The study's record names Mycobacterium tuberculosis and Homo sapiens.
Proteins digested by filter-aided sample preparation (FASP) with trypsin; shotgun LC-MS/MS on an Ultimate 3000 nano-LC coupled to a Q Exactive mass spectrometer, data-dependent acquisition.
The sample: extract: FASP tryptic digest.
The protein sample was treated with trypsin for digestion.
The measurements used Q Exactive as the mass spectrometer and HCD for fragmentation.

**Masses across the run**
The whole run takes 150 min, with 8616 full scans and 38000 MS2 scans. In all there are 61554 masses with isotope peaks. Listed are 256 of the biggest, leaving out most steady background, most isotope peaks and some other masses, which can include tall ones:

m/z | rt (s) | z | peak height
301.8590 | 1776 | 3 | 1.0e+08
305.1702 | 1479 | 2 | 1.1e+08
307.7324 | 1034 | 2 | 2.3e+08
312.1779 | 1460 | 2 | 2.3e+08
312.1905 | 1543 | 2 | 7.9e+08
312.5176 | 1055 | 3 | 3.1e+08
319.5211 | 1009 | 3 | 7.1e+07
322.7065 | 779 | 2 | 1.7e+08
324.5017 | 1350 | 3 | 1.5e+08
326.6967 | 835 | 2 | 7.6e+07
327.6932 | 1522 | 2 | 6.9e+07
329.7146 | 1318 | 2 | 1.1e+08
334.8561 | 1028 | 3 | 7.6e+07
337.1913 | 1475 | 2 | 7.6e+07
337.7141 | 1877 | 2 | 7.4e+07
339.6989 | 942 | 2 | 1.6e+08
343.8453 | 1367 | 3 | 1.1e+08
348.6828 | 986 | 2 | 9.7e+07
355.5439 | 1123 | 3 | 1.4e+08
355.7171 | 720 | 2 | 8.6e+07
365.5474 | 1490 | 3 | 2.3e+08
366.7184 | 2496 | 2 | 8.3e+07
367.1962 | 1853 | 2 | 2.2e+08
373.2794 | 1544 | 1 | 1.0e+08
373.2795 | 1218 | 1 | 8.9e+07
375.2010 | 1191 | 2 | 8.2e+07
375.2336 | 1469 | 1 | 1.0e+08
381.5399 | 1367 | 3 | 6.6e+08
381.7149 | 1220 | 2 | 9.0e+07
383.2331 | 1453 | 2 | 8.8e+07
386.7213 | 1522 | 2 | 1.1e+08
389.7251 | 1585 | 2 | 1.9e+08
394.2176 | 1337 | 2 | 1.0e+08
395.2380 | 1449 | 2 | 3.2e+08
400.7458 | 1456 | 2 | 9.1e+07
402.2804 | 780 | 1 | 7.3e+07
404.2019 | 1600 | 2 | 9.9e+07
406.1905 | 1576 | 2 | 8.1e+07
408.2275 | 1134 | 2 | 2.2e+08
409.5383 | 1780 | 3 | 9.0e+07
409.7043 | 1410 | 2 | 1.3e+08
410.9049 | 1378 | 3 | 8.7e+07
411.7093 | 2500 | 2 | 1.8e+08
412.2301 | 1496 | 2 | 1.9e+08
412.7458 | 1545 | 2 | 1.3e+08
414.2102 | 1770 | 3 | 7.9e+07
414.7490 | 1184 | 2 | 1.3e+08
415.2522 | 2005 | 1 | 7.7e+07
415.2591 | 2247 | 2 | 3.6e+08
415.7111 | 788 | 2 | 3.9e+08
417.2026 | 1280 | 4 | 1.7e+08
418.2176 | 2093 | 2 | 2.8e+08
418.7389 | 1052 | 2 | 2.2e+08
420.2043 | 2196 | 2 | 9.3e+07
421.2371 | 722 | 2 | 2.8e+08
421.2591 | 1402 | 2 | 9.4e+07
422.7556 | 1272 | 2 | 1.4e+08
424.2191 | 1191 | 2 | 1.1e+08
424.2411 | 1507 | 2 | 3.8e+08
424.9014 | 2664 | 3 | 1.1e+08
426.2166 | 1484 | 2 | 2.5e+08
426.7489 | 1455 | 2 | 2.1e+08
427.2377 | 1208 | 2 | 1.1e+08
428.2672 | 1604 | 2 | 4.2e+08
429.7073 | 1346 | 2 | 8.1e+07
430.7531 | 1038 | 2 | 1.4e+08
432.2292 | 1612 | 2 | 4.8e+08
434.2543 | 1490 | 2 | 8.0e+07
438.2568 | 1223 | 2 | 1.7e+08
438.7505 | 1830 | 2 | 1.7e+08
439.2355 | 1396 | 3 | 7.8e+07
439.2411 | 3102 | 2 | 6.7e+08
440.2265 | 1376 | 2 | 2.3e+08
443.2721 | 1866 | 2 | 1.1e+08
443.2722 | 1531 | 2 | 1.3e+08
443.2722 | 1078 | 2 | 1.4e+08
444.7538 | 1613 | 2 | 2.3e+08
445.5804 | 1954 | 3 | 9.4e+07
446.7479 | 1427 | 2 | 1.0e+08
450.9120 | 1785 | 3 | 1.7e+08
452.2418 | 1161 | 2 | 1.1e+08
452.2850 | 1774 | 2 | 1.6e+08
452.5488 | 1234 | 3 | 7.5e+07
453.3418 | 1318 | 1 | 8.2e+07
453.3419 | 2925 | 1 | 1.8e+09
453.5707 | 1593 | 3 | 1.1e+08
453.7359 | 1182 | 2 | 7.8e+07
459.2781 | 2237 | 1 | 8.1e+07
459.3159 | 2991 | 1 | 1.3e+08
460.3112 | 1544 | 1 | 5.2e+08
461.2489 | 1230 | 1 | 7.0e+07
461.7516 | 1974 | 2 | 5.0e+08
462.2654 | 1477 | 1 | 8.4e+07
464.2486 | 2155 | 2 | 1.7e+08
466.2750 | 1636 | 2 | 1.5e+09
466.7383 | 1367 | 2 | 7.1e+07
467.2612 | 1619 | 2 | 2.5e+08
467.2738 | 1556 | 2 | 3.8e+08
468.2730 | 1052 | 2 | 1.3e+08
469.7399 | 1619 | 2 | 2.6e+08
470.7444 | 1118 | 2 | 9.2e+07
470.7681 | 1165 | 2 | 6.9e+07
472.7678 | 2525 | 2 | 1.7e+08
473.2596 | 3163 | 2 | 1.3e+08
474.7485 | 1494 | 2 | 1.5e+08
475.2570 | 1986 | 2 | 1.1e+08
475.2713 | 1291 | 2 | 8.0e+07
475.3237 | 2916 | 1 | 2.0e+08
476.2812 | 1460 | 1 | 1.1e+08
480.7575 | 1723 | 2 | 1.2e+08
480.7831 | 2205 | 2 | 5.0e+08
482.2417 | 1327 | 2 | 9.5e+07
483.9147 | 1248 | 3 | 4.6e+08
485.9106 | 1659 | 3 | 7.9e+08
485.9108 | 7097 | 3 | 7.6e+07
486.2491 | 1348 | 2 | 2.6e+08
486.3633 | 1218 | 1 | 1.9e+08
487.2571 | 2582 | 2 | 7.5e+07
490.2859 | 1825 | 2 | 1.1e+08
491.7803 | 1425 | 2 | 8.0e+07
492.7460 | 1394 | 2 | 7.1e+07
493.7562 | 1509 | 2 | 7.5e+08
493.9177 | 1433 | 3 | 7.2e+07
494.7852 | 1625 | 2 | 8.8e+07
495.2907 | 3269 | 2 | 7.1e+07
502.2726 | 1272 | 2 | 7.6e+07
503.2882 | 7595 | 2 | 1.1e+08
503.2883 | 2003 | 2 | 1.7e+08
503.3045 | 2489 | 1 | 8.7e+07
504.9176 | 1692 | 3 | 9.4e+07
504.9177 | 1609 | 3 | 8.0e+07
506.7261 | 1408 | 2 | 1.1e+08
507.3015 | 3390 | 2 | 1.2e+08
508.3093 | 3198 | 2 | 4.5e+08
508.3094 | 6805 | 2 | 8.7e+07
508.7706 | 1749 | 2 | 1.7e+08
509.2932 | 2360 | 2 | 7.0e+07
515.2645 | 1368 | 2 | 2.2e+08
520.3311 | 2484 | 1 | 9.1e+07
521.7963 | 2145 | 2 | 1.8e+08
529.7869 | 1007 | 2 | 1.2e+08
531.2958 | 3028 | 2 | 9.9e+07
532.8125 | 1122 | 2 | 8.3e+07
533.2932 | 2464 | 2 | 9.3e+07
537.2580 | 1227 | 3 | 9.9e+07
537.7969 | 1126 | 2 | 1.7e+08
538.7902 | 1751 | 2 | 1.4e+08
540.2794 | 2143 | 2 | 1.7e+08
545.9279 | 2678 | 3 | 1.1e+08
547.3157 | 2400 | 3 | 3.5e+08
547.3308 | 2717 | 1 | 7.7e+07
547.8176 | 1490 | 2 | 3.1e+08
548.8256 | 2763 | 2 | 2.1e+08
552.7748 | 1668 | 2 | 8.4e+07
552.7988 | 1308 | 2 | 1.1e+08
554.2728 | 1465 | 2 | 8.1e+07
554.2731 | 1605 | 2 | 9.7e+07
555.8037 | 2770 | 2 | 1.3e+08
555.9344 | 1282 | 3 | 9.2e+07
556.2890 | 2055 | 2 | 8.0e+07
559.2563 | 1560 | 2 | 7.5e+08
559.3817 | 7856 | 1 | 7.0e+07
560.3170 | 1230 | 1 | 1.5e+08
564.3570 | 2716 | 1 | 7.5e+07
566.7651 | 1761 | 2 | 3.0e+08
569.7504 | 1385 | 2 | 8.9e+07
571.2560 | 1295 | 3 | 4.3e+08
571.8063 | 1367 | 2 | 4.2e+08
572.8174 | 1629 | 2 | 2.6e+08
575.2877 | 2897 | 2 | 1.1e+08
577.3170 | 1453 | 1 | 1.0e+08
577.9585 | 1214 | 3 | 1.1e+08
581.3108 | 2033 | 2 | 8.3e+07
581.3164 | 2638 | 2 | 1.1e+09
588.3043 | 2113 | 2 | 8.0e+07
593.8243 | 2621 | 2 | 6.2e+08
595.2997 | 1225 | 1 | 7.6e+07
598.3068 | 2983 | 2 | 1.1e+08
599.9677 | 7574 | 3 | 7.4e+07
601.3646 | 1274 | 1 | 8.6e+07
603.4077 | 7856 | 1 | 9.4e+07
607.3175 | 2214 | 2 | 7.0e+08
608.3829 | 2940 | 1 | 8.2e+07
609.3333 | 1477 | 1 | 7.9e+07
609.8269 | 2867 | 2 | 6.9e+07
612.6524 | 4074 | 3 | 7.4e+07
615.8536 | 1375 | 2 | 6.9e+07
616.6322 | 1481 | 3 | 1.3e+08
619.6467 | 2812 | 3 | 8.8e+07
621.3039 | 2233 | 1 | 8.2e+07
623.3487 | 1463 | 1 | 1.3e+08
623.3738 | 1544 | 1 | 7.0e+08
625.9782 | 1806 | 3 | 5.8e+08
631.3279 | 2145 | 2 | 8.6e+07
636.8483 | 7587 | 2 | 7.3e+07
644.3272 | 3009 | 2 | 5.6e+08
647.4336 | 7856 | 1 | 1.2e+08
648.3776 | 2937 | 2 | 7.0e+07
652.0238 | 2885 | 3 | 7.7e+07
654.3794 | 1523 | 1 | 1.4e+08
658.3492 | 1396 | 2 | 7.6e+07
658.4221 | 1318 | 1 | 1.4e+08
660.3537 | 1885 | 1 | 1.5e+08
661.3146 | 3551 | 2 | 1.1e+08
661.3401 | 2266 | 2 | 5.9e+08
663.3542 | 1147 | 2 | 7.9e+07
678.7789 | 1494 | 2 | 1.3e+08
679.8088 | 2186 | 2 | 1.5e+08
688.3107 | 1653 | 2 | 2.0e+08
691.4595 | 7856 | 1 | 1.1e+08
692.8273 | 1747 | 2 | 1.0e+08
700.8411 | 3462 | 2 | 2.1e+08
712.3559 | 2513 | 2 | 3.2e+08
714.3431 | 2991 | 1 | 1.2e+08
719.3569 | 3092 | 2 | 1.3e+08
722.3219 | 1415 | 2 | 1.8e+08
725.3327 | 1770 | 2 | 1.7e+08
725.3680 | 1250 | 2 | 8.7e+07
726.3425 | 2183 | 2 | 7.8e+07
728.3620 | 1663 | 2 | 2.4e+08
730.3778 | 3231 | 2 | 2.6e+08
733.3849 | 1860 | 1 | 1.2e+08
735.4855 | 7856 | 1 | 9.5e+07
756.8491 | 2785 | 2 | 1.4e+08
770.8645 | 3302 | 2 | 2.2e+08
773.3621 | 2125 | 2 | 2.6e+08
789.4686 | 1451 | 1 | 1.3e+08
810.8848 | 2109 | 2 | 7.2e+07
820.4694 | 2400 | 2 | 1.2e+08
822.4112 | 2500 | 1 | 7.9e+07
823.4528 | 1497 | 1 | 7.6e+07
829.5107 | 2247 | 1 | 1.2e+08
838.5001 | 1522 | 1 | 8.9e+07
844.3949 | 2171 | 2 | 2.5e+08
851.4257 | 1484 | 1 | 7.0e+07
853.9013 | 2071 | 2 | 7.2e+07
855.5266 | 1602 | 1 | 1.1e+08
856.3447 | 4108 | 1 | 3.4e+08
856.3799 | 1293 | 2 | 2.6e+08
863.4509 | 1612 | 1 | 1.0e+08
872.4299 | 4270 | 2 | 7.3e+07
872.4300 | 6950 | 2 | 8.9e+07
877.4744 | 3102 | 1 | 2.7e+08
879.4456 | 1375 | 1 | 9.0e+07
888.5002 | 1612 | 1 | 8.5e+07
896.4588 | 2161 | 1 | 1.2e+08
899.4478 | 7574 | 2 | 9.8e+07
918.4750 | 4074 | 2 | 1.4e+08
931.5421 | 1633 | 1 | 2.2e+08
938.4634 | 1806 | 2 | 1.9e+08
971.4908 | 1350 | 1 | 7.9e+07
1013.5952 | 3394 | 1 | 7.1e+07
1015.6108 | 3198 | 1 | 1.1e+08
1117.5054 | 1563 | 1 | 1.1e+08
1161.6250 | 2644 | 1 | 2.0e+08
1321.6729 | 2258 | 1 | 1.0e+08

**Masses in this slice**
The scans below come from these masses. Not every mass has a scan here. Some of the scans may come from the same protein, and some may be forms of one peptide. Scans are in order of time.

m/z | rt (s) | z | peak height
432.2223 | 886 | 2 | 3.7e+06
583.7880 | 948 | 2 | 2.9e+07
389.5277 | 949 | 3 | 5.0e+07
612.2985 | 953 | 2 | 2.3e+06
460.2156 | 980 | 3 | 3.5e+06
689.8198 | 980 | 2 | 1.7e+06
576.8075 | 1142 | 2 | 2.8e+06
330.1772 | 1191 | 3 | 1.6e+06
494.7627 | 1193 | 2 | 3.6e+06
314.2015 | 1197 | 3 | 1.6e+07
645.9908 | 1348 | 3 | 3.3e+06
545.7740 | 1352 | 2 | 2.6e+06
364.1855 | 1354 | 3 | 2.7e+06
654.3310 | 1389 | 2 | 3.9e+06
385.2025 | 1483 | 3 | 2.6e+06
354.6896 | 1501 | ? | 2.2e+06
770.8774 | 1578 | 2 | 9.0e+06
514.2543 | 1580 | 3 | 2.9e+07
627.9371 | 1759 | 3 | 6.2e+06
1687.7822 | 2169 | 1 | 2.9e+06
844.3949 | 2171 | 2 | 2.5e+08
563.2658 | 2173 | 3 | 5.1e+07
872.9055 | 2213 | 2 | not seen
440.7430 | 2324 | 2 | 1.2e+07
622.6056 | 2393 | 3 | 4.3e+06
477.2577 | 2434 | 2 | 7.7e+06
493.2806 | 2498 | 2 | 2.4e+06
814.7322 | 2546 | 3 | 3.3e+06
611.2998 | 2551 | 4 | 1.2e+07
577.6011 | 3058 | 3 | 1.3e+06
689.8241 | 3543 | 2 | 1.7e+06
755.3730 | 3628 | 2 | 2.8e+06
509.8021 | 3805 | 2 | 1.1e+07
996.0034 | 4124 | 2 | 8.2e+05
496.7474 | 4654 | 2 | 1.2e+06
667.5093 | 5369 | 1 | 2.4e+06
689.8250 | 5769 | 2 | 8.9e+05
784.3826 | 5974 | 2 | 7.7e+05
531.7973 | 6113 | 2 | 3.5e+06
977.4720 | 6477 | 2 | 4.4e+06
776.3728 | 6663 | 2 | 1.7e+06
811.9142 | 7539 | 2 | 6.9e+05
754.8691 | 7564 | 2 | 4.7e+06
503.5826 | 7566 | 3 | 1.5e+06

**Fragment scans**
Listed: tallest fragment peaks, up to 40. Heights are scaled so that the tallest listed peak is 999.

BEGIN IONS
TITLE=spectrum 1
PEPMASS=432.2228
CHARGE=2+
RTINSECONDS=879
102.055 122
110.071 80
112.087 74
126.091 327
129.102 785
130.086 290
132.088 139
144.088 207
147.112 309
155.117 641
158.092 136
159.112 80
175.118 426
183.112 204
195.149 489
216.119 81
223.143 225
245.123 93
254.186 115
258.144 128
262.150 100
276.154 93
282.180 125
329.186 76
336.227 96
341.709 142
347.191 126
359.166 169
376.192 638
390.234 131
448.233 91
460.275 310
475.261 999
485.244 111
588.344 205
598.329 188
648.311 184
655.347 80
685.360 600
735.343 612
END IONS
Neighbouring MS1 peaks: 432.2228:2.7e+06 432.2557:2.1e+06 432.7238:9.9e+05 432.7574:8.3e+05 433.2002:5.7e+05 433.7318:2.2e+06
Proposed peptides:
* KSAQ[Deamidated]C[Carbamidomethyl]LR, probability 0.98
What each peak is:
175.118  y1
448.233  y3
648.311  y5
735.343  y6
158.092  y1-NH3
359.166  y6-H2O 2+
112.087  imm R-NH3

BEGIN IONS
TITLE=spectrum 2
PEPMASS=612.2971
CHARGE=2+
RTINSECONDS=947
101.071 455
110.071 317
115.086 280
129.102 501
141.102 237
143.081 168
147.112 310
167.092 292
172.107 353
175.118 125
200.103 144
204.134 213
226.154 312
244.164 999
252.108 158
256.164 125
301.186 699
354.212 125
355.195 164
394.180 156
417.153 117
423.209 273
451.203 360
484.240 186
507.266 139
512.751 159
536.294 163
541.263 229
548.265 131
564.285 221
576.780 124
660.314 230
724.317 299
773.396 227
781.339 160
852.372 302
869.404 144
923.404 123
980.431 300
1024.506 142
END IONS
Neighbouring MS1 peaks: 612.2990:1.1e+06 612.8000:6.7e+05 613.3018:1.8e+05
Proposed peptides: no peptide assigned

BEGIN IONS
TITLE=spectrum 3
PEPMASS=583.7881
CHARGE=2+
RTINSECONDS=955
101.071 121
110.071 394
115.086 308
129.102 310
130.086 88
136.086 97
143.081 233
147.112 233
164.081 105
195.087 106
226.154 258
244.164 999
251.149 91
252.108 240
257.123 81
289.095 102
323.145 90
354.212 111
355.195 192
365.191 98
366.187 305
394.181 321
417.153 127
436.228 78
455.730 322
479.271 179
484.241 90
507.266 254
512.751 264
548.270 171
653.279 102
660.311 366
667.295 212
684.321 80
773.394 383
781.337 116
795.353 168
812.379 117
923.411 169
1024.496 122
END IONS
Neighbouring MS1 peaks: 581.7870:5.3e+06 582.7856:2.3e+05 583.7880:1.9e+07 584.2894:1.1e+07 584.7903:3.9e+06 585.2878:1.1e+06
Proposed peptides:
* AAGGHLC[Carbamidomethyl]QQPK, probability 0.99
What each peak is:
147.112  y1
244.164  y2
660.311  y5
773.394  y6
455.730  y7 2+
484.241  y8 2+
1024.496  y9
512.751  y9 2+
548.270  y10 2+
143.081  b2
257.123  b4
394.181  b5
507.266  b6
667.295  b7
795.353  b8
923.411  b9
129.102  y1-H2O
130.086  y1-NH3
226.154  y2-H2O
354.212  y3-H2O
355.195  y3-NH3
115.086  a2
366.187  a5
479.271  a6
195.087  GH internal
251.149  HL internal
252.108  GGH internal
289.095  C[Carbamidomethyl]Q internal
323.145  AGGH internal
365.191  GGHL internal
417.153  C[Carbamidomethyl]QQ internal
101.071  imm Q
110.071  imm H

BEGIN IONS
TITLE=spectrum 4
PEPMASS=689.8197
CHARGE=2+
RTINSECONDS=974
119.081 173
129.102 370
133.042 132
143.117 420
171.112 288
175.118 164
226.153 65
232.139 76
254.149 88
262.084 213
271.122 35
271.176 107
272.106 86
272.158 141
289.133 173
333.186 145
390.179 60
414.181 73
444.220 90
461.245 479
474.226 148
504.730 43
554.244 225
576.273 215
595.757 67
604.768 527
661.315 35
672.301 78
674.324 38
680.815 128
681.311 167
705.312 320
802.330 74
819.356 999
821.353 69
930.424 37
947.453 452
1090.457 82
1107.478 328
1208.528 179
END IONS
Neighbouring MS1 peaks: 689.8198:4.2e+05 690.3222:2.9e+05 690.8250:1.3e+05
Proposed peptides:
* GLTC[Carbamidomethyl]KNEDQTGR, probability 0.99
What each peak is:
175.118  y1
232.139  y2
333.186  y3
461.245  y4
576.273  y5
705.312  y6
819.356  y7
947.453  y8
474.226  y8 2+
1107.478  y9
554.244  y9 2+
1208.528  y10
604.768  y10 2+
661.315  y11 2+
171.112  b2
272.158  b3
674.324  b6
444.220  y4-NH3
802.330  y7-NH3
930.424  y8-NH3
1090.457  y9-NH3
595.757  y10-H2O 2+
254.149  b3-H2O
414.181  b4-H2O
143.117  a2
680.815  precursor-H2O 2+
681.311  precursor-NH3 2+
262.084  TC[Carbamidomethyl] internal
289.133  C[Carbamidomethyl]K internal
390.179  TC[Carbamidomethyl]K internal
133.042  imm C(cam)

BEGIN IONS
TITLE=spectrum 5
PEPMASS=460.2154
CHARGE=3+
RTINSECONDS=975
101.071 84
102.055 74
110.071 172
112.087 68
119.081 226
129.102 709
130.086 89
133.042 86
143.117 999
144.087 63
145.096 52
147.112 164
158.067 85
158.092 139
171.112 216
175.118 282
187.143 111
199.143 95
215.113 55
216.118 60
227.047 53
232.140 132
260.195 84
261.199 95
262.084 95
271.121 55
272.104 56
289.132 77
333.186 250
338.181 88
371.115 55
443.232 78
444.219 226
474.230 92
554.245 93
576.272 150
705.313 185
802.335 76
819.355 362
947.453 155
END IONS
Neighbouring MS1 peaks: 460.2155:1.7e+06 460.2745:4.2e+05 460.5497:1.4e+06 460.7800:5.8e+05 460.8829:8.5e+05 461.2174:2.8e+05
The same neutral mass as scan 4, in a different charge state and at about the same time. The peaks in common include scan 4's y2, y3, y5, y6, y7, y8, y8 2+ and y9 2+.
Proposed peptides:
* GLTC[Carbamidomethyl]KNEDQTGR, probability 0.99
What each peak is:
175.118  y1
232.140  y2
333.186  y3
576.272  y5
705.313  y6
819.355  y7
947.453  y8
474.230  y8 2+
554.245  y9 2+
171.112  b2
158.092  y1-NH3
215.113  y2-NH3
443.232  y4-H2O
444.219  y4-NH3
802.335  y7-NH3
143.117  a2
262.084  TC[Carbamidomethyl] internal
289.132  C[Carbamidomethyl]K internal
101.071  imm Q
102.055  imm E
112.087  imm R-NH3
133.042  imm C(cam)

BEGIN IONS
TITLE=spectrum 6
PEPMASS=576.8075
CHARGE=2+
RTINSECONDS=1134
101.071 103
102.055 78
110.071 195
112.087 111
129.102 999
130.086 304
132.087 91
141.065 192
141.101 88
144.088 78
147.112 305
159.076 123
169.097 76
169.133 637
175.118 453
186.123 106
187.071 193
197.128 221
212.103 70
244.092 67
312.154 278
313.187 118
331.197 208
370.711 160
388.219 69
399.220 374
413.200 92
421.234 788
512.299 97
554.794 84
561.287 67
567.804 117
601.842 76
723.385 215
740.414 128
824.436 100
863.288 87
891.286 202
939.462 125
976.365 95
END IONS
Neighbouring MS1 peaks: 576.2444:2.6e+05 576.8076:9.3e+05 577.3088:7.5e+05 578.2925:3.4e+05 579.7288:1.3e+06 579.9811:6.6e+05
Proposed peptides:
* PVDTPNPTRR, probability 0.80
* another sequence or form, probability 0.20
What each peak is:
175.118  y1
740.414  y6
370.711  y6 2+
421.234  y7 2+
197.128  b2
312.154  b3
413.200  b4
723.385  y6-NH3
824.436  y7-NH3
939.462  y8-NH3
169.133  a2
567.804  precursor-H2O 2+
212.103  PN internal
112.087  imm R-NH3

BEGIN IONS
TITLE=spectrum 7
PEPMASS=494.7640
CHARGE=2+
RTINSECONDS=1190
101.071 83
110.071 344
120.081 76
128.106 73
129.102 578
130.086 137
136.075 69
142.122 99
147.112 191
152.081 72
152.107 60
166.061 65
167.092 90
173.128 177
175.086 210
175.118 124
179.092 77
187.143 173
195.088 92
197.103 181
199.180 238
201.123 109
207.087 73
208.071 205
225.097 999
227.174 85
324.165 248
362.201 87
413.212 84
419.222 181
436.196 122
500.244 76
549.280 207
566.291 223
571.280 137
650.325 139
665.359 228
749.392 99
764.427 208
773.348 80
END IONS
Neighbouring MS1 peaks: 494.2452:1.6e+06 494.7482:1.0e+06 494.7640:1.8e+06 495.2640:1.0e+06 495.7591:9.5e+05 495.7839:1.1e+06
Proposed peptides:
* SHVVDYLR, probability 0.95
What each peak is:
175.118  y1
566.291  y4
665.359  y5
764.427  y6
225.097  b2
324.165  b3
207.087  b2-H2O
197.103  a2
110.071  imm H
136.075  imm Y

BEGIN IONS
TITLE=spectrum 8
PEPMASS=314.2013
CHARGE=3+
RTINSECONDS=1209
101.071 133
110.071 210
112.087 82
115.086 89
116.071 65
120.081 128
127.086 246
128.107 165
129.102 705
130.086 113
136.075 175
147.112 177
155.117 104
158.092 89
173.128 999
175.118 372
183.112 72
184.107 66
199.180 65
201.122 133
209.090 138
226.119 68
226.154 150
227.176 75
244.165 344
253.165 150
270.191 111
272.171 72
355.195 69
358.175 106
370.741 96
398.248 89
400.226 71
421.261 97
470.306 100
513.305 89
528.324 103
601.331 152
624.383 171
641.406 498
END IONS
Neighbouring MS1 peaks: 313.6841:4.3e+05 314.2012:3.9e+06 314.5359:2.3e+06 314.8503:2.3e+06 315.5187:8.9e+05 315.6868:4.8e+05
Proposed peptides:
* TVVARGPLK, probability 0.65
* another sequence or form, probability 0.35
What each peak is:
147.112  y1
641.406  y6
370.741  y7 2+
201.122  b2
129.102  y1-H2O
130.086  y1-NH3
624.383  y6-NH3
183.112  b2-H2O
173.128  a2
112.087  imm R-NH3

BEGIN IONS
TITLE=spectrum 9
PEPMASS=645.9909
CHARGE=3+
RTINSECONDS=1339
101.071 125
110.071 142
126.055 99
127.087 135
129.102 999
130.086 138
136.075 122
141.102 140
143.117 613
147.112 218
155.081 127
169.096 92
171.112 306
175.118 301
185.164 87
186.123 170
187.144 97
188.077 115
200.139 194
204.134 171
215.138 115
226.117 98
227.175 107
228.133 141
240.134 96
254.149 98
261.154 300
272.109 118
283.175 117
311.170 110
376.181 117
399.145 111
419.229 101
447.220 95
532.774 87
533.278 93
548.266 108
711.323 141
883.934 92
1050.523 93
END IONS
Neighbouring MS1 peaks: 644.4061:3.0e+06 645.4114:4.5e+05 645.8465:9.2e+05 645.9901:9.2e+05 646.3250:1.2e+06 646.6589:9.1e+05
Proposed peptides:
* AVLEKTDEPGK[Carbamidomethyl]YTADGGK, probability 0.20
* [Carbamidomethyl]-AVLEKTDEPGKYTADGGK, probability 0.10
* another sequence or form, probability 0.70
Positional isomers that this scan does not fully resolve.
What each peak is (top candidate):
147.112  y1
204.134  y2
261.154  y3
376.181  y4
447.220  y5
548.266  y6
711.323  y7
1050.523  y10
171.112  b2
129.102  y1-H2O
130.086  y1-NH3
186.123  y2-H2O
143.117  a2
136.075  imm Y

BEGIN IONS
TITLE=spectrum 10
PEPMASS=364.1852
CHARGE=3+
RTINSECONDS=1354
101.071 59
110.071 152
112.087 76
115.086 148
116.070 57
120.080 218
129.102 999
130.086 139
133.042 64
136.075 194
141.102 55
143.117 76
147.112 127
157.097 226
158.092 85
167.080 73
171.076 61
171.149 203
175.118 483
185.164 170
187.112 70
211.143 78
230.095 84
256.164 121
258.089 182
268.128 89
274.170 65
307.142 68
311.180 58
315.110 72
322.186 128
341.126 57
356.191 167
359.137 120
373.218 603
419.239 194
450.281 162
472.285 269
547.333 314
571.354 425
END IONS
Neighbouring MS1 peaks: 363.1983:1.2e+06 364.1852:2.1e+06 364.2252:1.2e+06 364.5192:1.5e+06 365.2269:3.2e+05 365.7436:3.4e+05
Proposed peptides:
* PC[Carbamidomethyl]TANPFRK, probability 0.99
What each peak is:
147.112  y1
450.281  y3
547.333  y4
274.170  y4 2+
258.089  b2
359.137  b3
129.102  y1-H2O
130.086  y1-NH3
341.126  b3-H2O
230.095  a2
112.087  imm R-NH3
120.080  imm F
133.042  imm C(cam)

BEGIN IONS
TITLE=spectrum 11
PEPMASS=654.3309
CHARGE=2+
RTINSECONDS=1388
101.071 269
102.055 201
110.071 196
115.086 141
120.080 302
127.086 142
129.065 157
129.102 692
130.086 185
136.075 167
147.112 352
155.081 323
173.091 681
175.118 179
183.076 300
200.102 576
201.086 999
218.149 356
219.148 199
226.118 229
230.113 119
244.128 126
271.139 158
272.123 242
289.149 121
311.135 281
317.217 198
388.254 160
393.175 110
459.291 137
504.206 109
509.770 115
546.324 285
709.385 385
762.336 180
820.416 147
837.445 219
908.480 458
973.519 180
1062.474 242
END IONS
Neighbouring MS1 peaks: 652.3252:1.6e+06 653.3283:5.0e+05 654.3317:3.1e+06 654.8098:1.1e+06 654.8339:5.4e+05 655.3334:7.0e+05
Proposed peptides:
* AEAQAQYSAAVAK, probability 0.99
What each peak is:
147.112  y1
218.149  y2
317.217  y3
388.254  y4
459.291  y5
546.324  y6
709.385  y7
837.445  y8
908.480  y9
201.086  b2
272.123  b3
762.336  b7
129.102  y1-H2O
130.086  y1-NH3
820.416  y8-NH3
509.770  y10-H2O 2+
183.076  b2-H2O
173.091  a2
244.128  a3
200.102  AQ internal
230.113  SAA internal
271.139  AQA internal
393.175  YSAA internal
101.071  imm Q
102.055  imm E
136.075  imm Y

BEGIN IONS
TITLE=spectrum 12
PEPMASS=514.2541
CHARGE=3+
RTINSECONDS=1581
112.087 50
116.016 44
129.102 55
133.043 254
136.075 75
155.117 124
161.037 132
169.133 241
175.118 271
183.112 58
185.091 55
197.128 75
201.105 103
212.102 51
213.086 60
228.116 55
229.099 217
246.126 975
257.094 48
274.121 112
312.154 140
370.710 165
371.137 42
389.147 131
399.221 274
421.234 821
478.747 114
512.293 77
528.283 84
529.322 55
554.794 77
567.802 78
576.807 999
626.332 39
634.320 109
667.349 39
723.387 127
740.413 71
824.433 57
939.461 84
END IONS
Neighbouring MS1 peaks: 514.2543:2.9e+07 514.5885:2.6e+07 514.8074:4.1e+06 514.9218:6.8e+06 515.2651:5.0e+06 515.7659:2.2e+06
Proposed peptides:
* C[Carbamidomethyl]LDPVDTPNPTRR, probability 0.99
What each peak is:
175.118  y1
529.322  y4
740.413  y6
370.710  y6 2+
421.234  y7 2+
478.747  y8 2+
528.283  y9 2+
576.807  y10 2+
634.320  y11 2+
274.121  b2
389.147  b3
512.293  y4-NH3
626.332  y5-NH3
723.387  y6-NH3
824.433  y7-NH3
939.461  y8-NH3
567.802  y10-H2O 2+
371.137  b3-H2O
133.043  a1
246.126  a2
169.133  PV-CO internal
185.091  DP-CO internal
197.128  PV internal
212.102  PN internal
213.086  DP internal
312.154  DPV internal
112.087  imm R-NH3

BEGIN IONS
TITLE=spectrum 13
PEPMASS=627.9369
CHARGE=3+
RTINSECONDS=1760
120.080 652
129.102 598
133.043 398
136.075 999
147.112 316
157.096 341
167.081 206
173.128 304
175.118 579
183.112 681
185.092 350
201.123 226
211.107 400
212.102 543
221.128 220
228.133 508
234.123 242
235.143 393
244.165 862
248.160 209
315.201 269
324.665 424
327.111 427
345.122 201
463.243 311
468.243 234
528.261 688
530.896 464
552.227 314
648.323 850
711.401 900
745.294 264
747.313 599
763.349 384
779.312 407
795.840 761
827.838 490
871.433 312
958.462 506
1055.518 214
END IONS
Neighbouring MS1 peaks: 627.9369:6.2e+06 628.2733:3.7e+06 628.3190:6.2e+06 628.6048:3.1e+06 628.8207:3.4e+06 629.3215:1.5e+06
Proposed peptides:
* LNPPNFC[Carbamidomethyl]EM[Oxidation]DGQC[Carbamidomethyl]KR, probability 0.90
What each peak is:
175.118  y1
463.243  y3
648.323  y5
324.665  y5 2+
763.349  y6
779.312  y12 2+
827.838  y13 2+
552.227  y13 3+
228.133  b2
747.313  y12-CH4SO 2+
795.840  y13-CH4SO 2+
211.107  b2-NH3
745.294  PPNFC[Carbamidomethyl]E internal
120.080  imm F
133.043  imm C(cam)

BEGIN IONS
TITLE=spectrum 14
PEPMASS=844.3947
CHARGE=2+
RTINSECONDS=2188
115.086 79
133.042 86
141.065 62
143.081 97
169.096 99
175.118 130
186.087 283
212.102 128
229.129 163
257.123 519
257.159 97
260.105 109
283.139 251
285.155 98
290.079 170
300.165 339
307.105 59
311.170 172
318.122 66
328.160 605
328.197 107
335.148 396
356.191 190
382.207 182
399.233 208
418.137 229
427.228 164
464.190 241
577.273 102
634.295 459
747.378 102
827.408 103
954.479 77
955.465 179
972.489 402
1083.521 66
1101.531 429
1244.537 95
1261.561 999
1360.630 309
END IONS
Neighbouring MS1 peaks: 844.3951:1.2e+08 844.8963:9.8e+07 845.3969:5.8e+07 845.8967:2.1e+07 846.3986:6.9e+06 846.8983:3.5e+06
Proposed peptides:
* AAGGAVC[Carbamidomethyl]EQPLGLEC[Carbamidomethyl]R, probability 0.99
What each peak is:
175.118  y1
335.148  y2
464.190  y3
577.273  y4
634.295  y5
747.378  y6
972.489  y8
1101.531  y9
1261.561  y10
1360.630  y11
143.081  b2
257.123  b4
328.160  b5
427.228  b6
318.122  y2-NH3
827.408  y7-NH3
954.479  y8-H2O
955.465  y8-NH3
1083.521  y9-H2O
1244.537  y10-NH3
115.086  a2
229.129  a4
300.165  a5
399.233  a6
186.087  AGG internal
260.105  VC[Carbamidomethyl] internal
285.155  GGAV internal
290.079  C[Carbamidomethyl]E internal
418.137  C[Carbamidomethyl]EQ internal
133.042  imm C(cam)

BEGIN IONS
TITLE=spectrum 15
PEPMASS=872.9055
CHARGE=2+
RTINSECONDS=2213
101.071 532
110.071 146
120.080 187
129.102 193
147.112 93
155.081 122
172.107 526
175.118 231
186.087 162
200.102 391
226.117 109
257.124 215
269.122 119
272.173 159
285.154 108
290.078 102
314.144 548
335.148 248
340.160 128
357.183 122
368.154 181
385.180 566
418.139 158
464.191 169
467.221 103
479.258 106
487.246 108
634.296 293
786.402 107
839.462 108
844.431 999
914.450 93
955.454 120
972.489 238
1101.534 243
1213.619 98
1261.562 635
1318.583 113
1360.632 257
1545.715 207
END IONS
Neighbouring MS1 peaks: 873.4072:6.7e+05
Against scan 14, this peptide measures about 57.02 Da heavier. The peaks in common include that scan's y1, y2, y3, y5, y8, y9, y10 and y11. Shifted by that mass: that scan's b2 to 200.102, b4 to 314.144, b5 to 385.180.
Proposed peptides:
* [Carbamidomethyl]-AAGGAVC[Carbamidomethyl]EQPLGLEC[Carbamidomethyl]R, probability 0.65
* another sequence or form, probability 0.35
What each peak is:
175.118  y1
335.148  y2
464.191  y3
634.296  y5
844.431  y7
972.489  y8
1101.534  y9
1261.562  y10
1360.632  y11
1545.715  y14
200.102  b2
257.124  b3
314.144  b4
385.180  b5
101.071  a1
172.107  a2
186.087  AGG internal
226.117  QP internal
285.154  GGAV internal
290.078  C[Carbamidomethyl]E internal
418.139  C[Carbamidomethyl]EQ internal

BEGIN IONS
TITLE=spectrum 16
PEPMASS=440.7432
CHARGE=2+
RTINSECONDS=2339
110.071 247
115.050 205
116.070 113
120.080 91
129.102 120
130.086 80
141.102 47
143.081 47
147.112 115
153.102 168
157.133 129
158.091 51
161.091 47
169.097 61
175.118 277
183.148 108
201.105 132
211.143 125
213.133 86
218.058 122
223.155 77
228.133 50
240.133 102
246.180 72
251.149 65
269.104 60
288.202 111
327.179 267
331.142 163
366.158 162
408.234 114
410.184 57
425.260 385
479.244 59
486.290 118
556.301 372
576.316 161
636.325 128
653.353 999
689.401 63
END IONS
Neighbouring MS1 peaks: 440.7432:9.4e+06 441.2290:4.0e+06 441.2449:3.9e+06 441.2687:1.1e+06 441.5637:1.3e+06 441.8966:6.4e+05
Proposed peptides:
* NLPMHLR, probability 0.99
What each peak is:
175.118  y1
288.202  y2
425.260  y3
556.301  y4
653.353  y5
327.179  y5 2+
228.133  b2
158.091  y1-NH3
408.234  y3-NH3
636.325  y5-NH3
183.148  LP-CO internal
211.143  LP internal
223.155  HL-CO internal
251.149  HL internal
269.104  MH internal
366.158  PMH internal
479.244  LPMH internal
110.071  imm H

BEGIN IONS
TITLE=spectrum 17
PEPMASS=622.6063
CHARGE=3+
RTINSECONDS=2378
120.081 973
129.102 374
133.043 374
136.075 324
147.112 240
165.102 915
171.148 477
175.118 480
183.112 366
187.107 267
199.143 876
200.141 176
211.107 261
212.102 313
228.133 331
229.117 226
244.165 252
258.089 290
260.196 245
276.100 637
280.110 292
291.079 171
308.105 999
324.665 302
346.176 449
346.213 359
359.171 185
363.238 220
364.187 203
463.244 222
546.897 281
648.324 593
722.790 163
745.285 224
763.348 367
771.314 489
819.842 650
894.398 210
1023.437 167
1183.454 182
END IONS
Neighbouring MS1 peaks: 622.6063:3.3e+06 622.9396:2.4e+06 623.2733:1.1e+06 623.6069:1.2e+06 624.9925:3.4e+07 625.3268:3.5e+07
Against scan 13, this peptide measures about 15.99 Da lighter. Recurring here: that scan's b2, y1, y3, y5, y5 2+ and y6. Moved by the same mass, divided by the ion's charge: that scan's y12 2+ to 771.314, y13 2+ to 819.842, y13 3+ to 546.897.
Proposed peptides:
* LNPPNFC[Carbamidomethyl]EMDGQC[Carbamidomethyl]KR, probability 0.99
What each peak is:
175.118  y1
463.244  y3
648.324  y5
324.665  y5 2+
763.348  y6
1023.437  y8
1183.454  y9
722.790  y11 2+
771.314  y12 2+
819.842  y13 2+
546.897  y13 3+
228.133  b2
211.107  b2-NH3
200.141  a2
359.171  PNF internal
120.081  imm F
133.043  imm C(cam)

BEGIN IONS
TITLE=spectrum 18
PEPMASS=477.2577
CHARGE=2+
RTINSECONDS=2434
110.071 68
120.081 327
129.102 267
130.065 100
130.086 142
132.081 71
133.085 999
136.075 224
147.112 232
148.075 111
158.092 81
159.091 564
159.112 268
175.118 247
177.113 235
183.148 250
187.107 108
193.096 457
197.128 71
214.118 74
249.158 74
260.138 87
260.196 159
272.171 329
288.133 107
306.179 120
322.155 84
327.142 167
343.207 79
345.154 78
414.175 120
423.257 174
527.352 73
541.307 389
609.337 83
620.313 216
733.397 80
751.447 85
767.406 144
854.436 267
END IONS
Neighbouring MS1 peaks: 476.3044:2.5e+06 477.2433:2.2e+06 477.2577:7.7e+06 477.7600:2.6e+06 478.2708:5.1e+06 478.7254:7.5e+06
Proposed peptides:
* VSGTWYLK, probability 0.99
What each peak is:
147.112  y1
260.196  y2
423.257  y3
609.337  y4
767.406  y6
854.436  y7
187.107  b2
129.102  y1-H2O
130.086  y1-NH3
159.112  a2
327.142  GTW-H2O internal
345.154  GTW internal
136.075  imm Y
159.091  imm W

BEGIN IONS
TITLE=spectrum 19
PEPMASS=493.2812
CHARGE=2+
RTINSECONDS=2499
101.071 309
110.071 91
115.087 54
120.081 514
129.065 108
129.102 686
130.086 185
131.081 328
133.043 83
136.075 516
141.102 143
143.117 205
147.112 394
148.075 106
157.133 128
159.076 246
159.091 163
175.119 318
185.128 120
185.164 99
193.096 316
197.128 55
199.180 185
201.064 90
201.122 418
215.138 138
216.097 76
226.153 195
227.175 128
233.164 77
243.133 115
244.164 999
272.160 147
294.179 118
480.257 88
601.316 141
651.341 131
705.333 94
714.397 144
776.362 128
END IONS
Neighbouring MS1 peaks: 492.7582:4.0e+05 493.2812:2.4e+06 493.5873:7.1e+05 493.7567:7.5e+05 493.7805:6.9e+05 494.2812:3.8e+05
Proposed peptides:
* SALLELDPK, probability 0.99
What each peak is:
147.112  y1
244.164  y2
601.316  y5
714.397  y6
159.076  b2
272.160  b3
129.102  y1-H2O
130.086  y1-NH3
226.153  y2-H2O
131.081  a2

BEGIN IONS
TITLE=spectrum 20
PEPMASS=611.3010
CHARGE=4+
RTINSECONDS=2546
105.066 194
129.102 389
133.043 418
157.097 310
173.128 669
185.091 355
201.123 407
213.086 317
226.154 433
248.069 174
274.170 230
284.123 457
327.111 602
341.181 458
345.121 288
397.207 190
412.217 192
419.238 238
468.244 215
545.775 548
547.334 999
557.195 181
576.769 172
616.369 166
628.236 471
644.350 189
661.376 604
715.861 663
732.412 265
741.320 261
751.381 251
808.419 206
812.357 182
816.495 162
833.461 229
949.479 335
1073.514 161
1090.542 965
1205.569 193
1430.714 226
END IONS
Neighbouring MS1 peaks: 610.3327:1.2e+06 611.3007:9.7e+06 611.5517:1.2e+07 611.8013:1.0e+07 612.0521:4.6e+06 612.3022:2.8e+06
Proposed peptides:
* LSPSC[Carbamidomethyl]PDALAPKDPC[Carbamidomethyl]TANPFRK, probability 0.90
What each peak is:
547.334  y4
274.170  y4 2+
661.376  y5
732.412  y6
833.461  y7
1090.542  y9
545.775  y9 2+
1205.569  y10
1430.714  y12
715.861  y12 2+
751.381  y13 2+
949.479  y17 2+
201.123  b2
129.102  y1-H2O
644.350  y5-NH3
1073.514  y9-NH3
173.128  a2
157.097  SP-CO internal
185.091  SP internal
213.086  PD internal
226.154  PK internal
248.069  SC[Carbamidomethyl] internal
284.123  PDA internal
327.111  PSC[Carbamidomethyl]-H2O internal
341.181  PKD internal
345.121  PSC[Carbamidomethyl] internal
397.207  PDAL internal
412.217  APKD internal
468.244  PDALA internal
628.236  PSC[Carbamidomethyl]PDA internal
133.043  imm C(cam)

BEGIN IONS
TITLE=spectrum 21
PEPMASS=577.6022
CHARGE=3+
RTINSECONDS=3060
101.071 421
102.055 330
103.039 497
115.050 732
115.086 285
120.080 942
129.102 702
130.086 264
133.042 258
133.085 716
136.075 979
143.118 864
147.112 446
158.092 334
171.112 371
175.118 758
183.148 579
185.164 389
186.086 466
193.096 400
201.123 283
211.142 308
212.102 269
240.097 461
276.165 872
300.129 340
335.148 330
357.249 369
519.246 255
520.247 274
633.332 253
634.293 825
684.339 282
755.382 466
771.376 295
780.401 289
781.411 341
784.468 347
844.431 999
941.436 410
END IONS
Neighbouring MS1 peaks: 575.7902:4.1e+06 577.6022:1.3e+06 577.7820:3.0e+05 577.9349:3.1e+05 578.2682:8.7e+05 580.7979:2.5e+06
Proposed peptides:
* [Carbamyl]-AAGGAVC[Carbamidomethyl]EQPLGLEC[Carbamidomethyl]R, probability 0.35
* another sequence or form, probability 0.65
What each peak is:
175.118  y1
335.148  y2
634.293  y5
844.431  y7
115.050  b1
186.086  b2
300.129  b4
158.092  a2
101.071  imm Q
102.055  imm E
133.042  imm C(cam)

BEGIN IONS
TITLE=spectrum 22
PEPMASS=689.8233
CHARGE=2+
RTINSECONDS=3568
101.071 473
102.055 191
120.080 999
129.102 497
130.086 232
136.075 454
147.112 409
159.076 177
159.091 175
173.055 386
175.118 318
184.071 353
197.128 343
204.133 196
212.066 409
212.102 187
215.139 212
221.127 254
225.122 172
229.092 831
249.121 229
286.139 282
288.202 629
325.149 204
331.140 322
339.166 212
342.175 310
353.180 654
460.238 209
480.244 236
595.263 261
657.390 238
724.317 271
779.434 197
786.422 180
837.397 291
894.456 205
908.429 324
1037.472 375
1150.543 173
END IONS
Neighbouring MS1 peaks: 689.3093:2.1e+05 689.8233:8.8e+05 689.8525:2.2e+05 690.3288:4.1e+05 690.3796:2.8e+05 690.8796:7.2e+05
Proposed peptides:
* NNLEALEDFE[Carbamidomethyl]K, probability 0.70
* another sequence or form, probability 0.30
What each peak is:
147.112  y1
480.244  y3
595.263  y4
724.317  y5
837.397  y6
908.429  y7
1037.472  y8
1150.543  y9
229.092  b2
342.175  b3
129.102  y1-H2O
130.086  y1-NH3
212.066  b2-NH3
325.149  b3-NH3
102.055  imm E
120.080  imm F

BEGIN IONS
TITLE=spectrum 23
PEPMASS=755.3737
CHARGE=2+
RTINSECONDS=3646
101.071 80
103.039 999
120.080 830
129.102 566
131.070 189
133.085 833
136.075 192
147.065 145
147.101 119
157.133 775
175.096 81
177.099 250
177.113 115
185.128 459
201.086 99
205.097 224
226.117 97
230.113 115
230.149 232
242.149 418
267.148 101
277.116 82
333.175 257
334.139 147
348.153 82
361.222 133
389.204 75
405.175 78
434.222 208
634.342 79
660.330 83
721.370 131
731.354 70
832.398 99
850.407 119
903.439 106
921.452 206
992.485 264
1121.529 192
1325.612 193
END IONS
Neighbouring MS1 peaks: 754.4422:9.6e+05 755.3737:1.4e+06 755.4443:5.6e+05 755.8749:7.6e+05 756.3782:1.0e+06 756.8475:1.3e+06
Proposed peptides:
* ALGFEAAESSLTKDA, probability 0.99
What each peak is:
333.175  y3
434.222  y4
634.342  y6
721.370  y7
850.407  y8
921.452  y9
992.485  y10
1121.529  y11
1325.612  y13
185.128  b2
242.149  b3
660.330  b7
832.398  y8-H2O
903.439  y9-H2O
157.133  a2
201.086  EA internal
205.097  GF internal
230.149  TK internal
277.116  FE internal
334.139  GFE internal
348.153  FEA internal
389.204  SSLT internal
405.175  GFEA internal
120.080  imm F

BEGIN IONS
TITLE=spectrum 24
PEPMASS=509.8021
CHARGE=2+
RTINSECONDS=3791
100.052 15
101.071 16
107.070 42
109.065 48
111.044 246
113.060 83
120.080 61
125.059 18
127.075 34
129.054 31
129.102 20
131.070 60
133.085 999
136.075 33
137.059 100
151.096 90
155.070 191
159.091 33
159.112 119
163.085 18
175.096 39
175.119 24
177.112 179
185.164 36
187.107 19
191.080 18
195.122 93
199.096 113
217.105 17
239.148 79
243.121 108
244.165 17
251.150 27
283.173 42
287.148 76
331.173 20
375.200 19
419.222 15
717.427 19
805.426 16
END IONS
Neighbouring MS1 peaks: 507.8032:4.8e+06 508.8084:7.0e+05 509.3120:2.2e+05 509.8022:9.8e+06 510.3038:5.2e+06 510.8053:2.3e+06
Proposed peptides: no reliable match

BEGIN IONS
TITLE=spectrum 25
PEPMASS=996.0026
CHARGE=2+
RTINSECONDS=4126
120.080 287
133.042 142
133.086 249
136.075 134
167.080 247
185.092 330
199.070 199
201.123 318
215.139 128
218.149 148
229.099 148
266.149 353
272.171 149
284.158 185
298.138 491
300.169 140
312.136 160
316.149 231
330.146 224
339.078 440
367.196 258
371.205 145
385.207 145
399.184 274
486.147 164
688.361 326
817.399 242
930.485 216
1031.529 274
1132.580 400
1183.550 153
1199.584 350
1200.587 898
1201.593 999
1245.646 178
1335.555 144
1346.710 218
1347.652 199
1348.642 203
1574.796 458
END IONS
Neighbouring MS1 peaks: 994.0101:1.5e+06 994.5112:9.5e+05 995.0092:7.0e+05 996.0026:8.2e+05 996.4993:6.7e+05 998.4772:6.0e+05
Proposed peptides:
* ESVTPMTLTTLEGGNLEAK, probability 0.99
What each peak is:
218.149  y2
688.361  y7
817.399  y8
930.485  y9
1031.529  y10
1132.580  y11
1346.710  y13
1574.796  y15
316.149  b3
201.123  y2-NH3
199.070  b2-H2O
298.138  b3-H2O
399.184  b4-H2O
312.136  TPM-H2O internal
330.146  TPM internal
385.207  SVTP internal

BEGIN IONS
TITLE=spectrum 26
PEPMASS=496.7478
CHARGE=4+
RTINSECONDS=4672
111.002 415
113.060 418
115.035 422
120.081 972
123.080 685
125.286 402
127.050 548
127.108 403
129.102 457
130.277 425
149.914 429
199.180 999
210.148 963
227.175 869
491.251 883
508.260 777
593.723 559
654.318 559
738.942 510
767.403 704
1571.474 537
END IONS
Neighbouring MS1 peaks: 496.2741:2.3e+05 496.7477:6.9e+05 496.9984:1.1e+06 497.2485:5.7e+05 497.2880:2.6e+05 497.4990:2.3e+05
Proposed peptides:
* KESPSSTGSSTWKQSQTR selected as M+2, probability 0.55
* another sequence or form, probability 0.45
What each peak is:
491.251  y4

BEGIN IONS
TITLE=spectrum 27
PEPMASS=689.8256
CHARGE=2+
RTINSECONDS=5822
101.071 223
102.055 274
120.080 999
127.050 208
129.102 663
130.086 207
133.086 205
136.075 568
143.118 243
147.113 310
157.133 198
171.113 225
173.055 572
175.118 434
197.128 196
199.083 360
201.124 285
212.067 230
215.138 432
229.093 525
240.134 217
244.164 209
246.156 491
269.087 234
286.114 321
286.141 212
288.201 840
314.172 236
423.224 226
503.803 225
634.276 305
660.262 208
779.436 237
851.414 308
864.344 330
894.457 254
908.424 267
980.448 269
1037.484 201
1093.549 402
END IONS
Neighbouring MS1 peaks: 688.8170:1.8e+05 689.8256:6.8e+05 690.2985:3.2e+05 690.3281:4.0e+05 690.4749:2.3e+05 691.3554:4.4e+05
Proposed peptides: none found

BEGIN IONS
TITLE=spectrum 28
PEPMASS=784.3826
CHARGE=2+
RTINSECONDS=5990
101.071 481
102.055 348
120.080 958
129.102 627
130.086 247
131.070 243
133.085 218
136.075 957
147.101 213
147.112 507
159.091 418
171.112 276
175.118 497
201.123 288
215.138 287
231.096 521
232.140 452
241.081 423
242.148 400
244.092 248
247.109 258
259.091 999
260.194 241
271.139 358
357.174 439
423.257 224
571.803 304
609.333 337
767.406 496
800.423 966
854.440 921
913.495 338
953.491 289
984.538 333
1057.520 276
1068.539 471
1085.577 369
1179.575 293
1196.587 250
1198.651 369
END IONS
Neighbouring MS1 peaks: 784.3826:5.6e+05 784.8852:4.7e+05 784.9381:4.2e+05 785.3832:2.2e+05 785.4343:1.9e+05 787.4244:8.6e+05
Against scan 18, this peptide measures about 614.25 Da heavier. The peaks in common include scan 18's y1, y2, y3, y4, y6 and y7.
Proposed peptides:
* EEIQDVSGTWYLK, probability 0.99
What each peak is:
147.112  y1
260.194  y2
423.257  y3
609.333  y4
767.406  y6
854.440  y7
953.491  y8
1068.539  y9
1196.587  y10
259.091  b2
129.102  y1-H2O
130.086  y1-NH3
1179.575  y10-NH3
241.081  b2-H2O
102.055  a1
231.096  a2
242.148  IQ internal
244.092  QD internal
357.174  IQD internal
101.071  imm Q
136.075  imm Y
159.091  imm W

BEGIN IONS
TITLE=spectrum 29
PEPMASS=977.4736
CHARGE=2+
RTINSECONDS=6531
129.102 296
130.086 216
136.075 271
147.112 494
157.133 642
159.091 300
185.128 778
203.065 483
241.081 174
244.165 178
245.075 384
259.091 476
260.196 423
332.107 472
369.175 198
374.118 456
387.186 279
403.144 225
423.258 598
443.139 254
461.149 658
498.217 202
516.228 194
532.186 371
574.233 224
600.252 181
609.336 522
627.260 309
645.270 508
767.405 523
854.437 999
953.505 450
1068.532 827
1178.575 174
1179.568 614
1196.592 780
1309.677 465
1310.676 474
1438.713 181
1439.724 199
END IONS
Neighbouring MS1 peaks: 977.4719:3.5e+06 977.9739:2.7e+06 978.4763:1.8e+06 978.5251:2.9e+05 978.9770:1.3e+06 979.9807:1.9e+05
Compared with scan 28, the neutral mass is about 386.18 Da heavier. Recurring here: that scan's y2, y3, y4, y6, y7, y8, y9 and y10. Shifted by that mass: that scan's b2 to 645.270 (b6 here).
Proposed peptides:
* LASDEEIQDVSGTWYLK, probability 0.99
What each peak is:
147.112  y1
260.196  y2
423.258  y3
609.336  y4
767.405  y6
854.437  y7
953.505  y8
1068.532  y9
1196.592  y10
1309.677  y11
1438.713  y12
185.128  b2
387.186  b4
516.228  b5
645.270  b6
129.102  y1-H2O
130.086  y1-NH3
1178.575  y10-H2O
1179.568  y10-NH3
369.175  b4-H2O
498.217  b5-H2O
627.260  b6-H2O
157.133  a2
244.165  a3
203.065  SD internal
241.081  EE-H2O internal
245.075  DE internal
259.091  EE internal
332.107  SDE internal
374.118  DEE internal
403.144  ASDE internal
461.149  SDEE internal
136.075  imm Y
159.091  imm W
1310.676  y11 M+1
1439.724  y12 M+1

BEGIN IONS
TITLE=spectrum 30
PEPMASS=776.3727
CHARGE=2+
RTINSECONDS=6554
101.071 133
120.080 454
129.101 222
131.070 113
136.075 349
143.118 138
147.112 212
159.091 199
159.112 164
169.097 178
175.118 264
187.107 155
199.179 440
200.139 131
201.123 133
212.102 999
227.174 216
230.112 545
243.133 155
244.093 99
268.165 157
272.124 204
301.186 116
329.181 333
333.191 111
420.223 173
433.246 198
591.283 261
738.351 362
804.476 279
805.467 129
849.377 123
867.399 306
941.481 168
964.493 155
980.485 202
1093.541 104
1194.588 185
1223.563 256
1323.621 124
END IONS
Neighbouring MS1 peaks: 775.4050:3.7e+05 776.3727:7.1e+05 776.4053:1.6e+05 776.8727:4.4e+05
Proposed peptides:
* [Carbamyl]-SVVGDALEFGNSWK, probability 0.90
What each peak is:
147.112  y1
333.191  y2
420.223  y3
591.283  y5
738.351  y6
867.399  y7
980.485  y8
1223.563  y11
230.112  b2
329.181  b3
129.101  y1-H2O
849.377  y7-H2O
212.102  b2-H2O
301.186  a3
243.133  LE internal
244.093  GDA internal
272.124  VGD internal
120.080  imm F
159.091  imm W

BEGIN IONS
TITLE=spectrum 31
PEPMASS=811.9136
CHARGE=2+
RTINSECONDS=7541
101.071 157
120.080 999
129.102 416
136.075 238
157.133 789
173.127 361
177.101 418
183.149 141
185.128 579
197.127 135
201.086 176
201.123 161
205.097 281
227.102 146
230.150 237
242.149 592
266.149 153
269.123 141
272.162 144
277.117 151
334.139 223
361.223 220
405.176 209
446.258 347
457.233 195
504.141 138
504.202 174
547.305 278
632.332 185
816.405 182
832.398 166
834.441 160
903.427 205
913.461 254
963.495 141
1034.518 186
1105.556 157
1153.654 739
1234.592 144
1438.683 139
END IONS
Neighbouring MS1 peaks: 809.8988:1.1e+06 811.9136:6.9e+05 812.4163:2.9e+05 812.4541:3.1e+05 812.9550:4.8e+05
Against scan 23, this peptide measures about 113.08 Da heavier. Recurring here: that scan's b2 and b3. Shifted by that mass: scan 23's y3 to 446.258 (y4 here), y4 to 547.305 (y5 here), y7 to 834.441 (y8 here), y8 to 963.495 (y9 here), y9 to 1034.518 (y10 here).
Proposed peptides:
* ALGFEAAESSLTKDAL, probability 0.99
What each peak is:
446.258  y4
547.305  y5
834.441  y8
963.495  y9
1034.518  y10
1105.556  y11
1234.592  y12
1438.683  y14
185.128  b2
242.149  b3
157.133  a2
173.127  SL-CO internal
177.101  GF-CO internal
201.086  EA internal
201.123  SL internal
205.097  GF internal
230.150  TK internal
277.117  FE internal
334.139  GFE internal
120.080  imm F

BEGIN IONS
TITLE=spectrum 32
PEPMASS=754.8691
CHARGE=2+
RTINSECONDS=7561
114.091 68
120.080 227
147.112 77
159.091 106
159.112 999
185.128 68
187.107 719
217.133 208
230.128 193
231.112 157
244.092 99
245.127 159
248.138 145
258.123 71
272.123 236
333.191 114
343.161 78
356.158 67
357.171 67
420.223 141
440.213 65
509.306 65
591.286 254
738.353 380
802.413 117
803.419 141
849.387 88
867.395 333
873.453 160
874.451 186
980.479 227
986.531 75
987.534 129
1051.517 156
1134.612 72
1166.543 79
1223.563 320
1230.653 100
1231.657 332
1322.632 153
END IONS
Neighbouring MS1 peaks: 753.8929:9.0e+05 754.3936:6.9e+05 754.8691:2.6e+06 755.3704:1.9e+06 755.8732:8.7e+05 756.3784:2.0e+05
Compared with scan 30, the neutral mass is about 43.01 Da lighter. The peaks in common include that scan's y1, y2, y3, y5, y6, y7, y8 and y11. Shifted by that mass: scan 30's b2 to 187.107.
Proposed peptides:
* SVVGDALEFGNSWK, probability 0.99
What each peak is:
147.112  y1
333.191  y2
420.223  y3
591.286  y5
738.353  y6
867.395  y7
980.479  y8
1051.517  y9
1166.543  y10
1223.563  y11
1322.632  y12
187.107  b2
849.387  y7-H2O
440.213  b5-H2O
159.112  a2
185.128  AL internal
244.092  GDA internal
272.123  VGD internal
343.161  VGDA internal
120.080  imm F
159.091  imm W
Probably co-isolated: QFPFLASIQNQGR [z=2] - y7 802.413, y8 873.453, y9 986.531, y11 1230.653

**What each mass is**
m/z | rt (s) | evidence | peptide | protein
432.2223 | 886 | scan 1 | KSAQ[Deamidated]C[Carbamidomethyl]LR | SLPI
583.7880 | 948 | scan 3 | AAGGHLC[Carbamidomethyl]QQPK | MUC5B
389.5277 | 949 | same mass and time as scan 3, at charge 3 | AAGGHLC[Carbamidomethyl]QQPK | MUC5B
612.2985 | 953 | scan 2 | unknown | -
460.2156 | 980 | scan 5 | GLTC[Carbamidomethyl]KNEDQTGR | MUC5B
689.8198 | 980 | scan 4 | GLTC[Carbamidomethyl]KNEDQTGR | MUC5B
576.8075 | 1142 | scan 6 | PVDTPNPTRR (uncertain) | SLPI, if the peptide is right
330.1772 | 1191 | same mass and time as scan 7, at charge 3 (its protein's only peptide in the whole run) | SHVVDYLR | S-adenosyl-L-methionine-dependent methyltransferase (A0A655JU40) (rests on one peptide)
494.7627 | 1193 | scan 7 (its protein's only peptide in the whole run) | SHVVDYLR | S-adenosyl-L-methionine-dependent methyltransferase (A0A655JU40) (rests on one peptide)
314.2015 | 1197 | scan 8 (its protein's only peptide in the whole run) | TVVARGPLK (uncertain) | PRKAR1A (or a close relative), if the peptide is right (rests on one peptide)
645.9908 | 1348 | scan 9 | AVLEKTDEPGK[Carbamidomethyl]YTADGGK (only a guess) | LCN1, if the peptide is right
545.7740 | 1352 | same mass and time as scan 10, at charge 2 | PC[Carbamidomethyl]TANPFRK | MUC5B (or a close relative)
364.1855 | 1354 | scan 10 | PC[Carbamidomethyl]TANPFRK | MUC5B (or a close relative)
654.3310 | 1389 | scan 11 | AEAQAQYSAAVAK | ITIH4
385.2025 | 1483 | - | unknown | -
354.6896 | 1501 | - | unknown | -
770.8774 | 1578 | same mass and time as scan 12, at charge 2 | C[Carbamidomethyl]LDPVDTPNPTRR | SLPI
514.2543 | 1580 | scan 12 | C[Carbamidomethyl]LDPVDTPNPTRR | SLPI
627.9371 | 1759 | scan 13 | LNPPNFC[Carbamidomethyl]EM[Oxidation]DGQC[Carbamidomethyl]KR | SLPI
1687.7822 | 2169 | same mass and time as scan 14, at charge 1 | AAGGAVC[Carbamidomethyl]EQPLGLEC[Carbamidomethyl]R | MUC5B
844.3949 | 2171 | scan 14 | AAGGAVC[Carbamidomethyl]EQPLGLEC[Carbamidomethyl]R | MUC5B
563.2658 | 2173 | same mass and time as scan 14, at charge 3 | AAGGAVC[Carbamidomethyl]EQPLGLEC[Carbamidomethyl]R | MUC5B
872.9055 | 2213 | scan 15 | [Carbamidomethyl]-AAGGAVC[Carbamidomethyl]EQPLGLEC[Carbamidomethyl]R (uncertain) | MUC5B, if the peptide is right
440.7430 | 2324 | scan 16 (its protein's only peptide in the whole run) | NLPMHLR | ZNFX1 (rests on one peptide)
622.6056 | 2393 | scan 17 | LNPPNFC[Carbamidomethyl]EMDGQC[Carbamidomethyl]KR | SLPI
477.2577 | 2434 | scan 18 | VSGTWYLK | LCN1 (or a close relative)
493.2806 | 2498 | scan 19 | SALLELDPK | MUC5B
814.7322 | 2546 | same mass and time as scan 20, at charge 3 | LSPSC[Carbamidomethyl]PDALAPKDPC[Carbamidomethyl]TANPFRK | MUC5B (or a close relative)
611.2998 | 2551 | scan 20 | LSPSC[Carbamidomethyl]PDALAPKDPC[Carbamidomethyl]TANPFRK | MUC5B (or a close relative)
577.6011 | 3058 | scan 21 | [Carbamyl]-AAGGAVC[Carbamidomethyl]EQPLGLEC[Carbamidomethyl]R (only a guess) | MUC5B, if the peptide is right
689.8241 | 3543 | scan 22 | NNLEALEDFE[Carbamidomethyl]K (uncertain) | LCN1 (or a close relative), if the peptide is right
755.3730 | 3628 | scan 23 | ALGFEAAESSLTKDA | BPIFB1
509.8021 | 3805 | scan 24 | unknown | -
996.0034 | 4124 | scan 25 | ESVTPMTLTTLEGGNLEAK | LCN1
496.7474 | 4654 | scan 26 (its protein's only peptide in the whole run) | KESPSSTGSSTWKQSQTR selected as M+2 (uncertain) | CRACDL, if the peptide is right (rests on one peptide)
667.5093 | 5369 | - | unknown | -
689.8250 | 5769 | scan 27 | unknown | -
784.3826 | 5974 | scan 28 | EEIQDVSGTWYLK | LCN1 (or a close relative)
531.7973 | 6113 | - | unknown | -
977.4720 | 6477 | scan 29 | LASDEEIQDVSGTWYLK | LCN1 (or a close relative)
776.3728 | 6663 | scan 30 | [Carbamyl]-SVVGDALEFGNSWK | MUC5B
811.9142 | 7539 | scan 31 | ALGFEAAESSLTKDAL | BPIFB1
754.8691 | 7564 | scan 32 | SVVGDALEFGNSWK | MUC5B
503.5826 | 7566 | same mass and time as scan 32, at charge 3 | SVVGDALEFGNSWK | MUC5B

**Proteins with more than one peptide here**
- Scans 1, 12, 13 and 17: 3 peptides of Antileukoproteinase (SLPI, P03973). These scans cover residues 39-45, 72-84 and 99-113 of its 132 residues. Scan 6 may belong here too.
- Scans 3, 4, 5, 10, 14, 19, 20, 30 and 32: 7 peptides of Mucin-5B (MUC5B, Q9HC84). These scans cover residues 190-198, 1043-1078, 1535-1545, 1854-1865 and 2346-2361 of its 5762 residues. 2 of the peptides could also come from a close relative. Scans 15 and 21 may belong here too.
- Scans 18, 25, 28 and 29: 4 peptides of Lipocalin-1 (LCN1, P31025). These scans cover residues 22-38 and 52-70 of its 176 residues. 3 of the peptides could also come from a close relative. Scans 9 and 22 may belong here too.
- Scans 23 and 31: 2 peptides of BPI fold-containing family B member 1 (BPIFB1, Q8TDL5). These scans cover residues 453-468 of its 484 residues.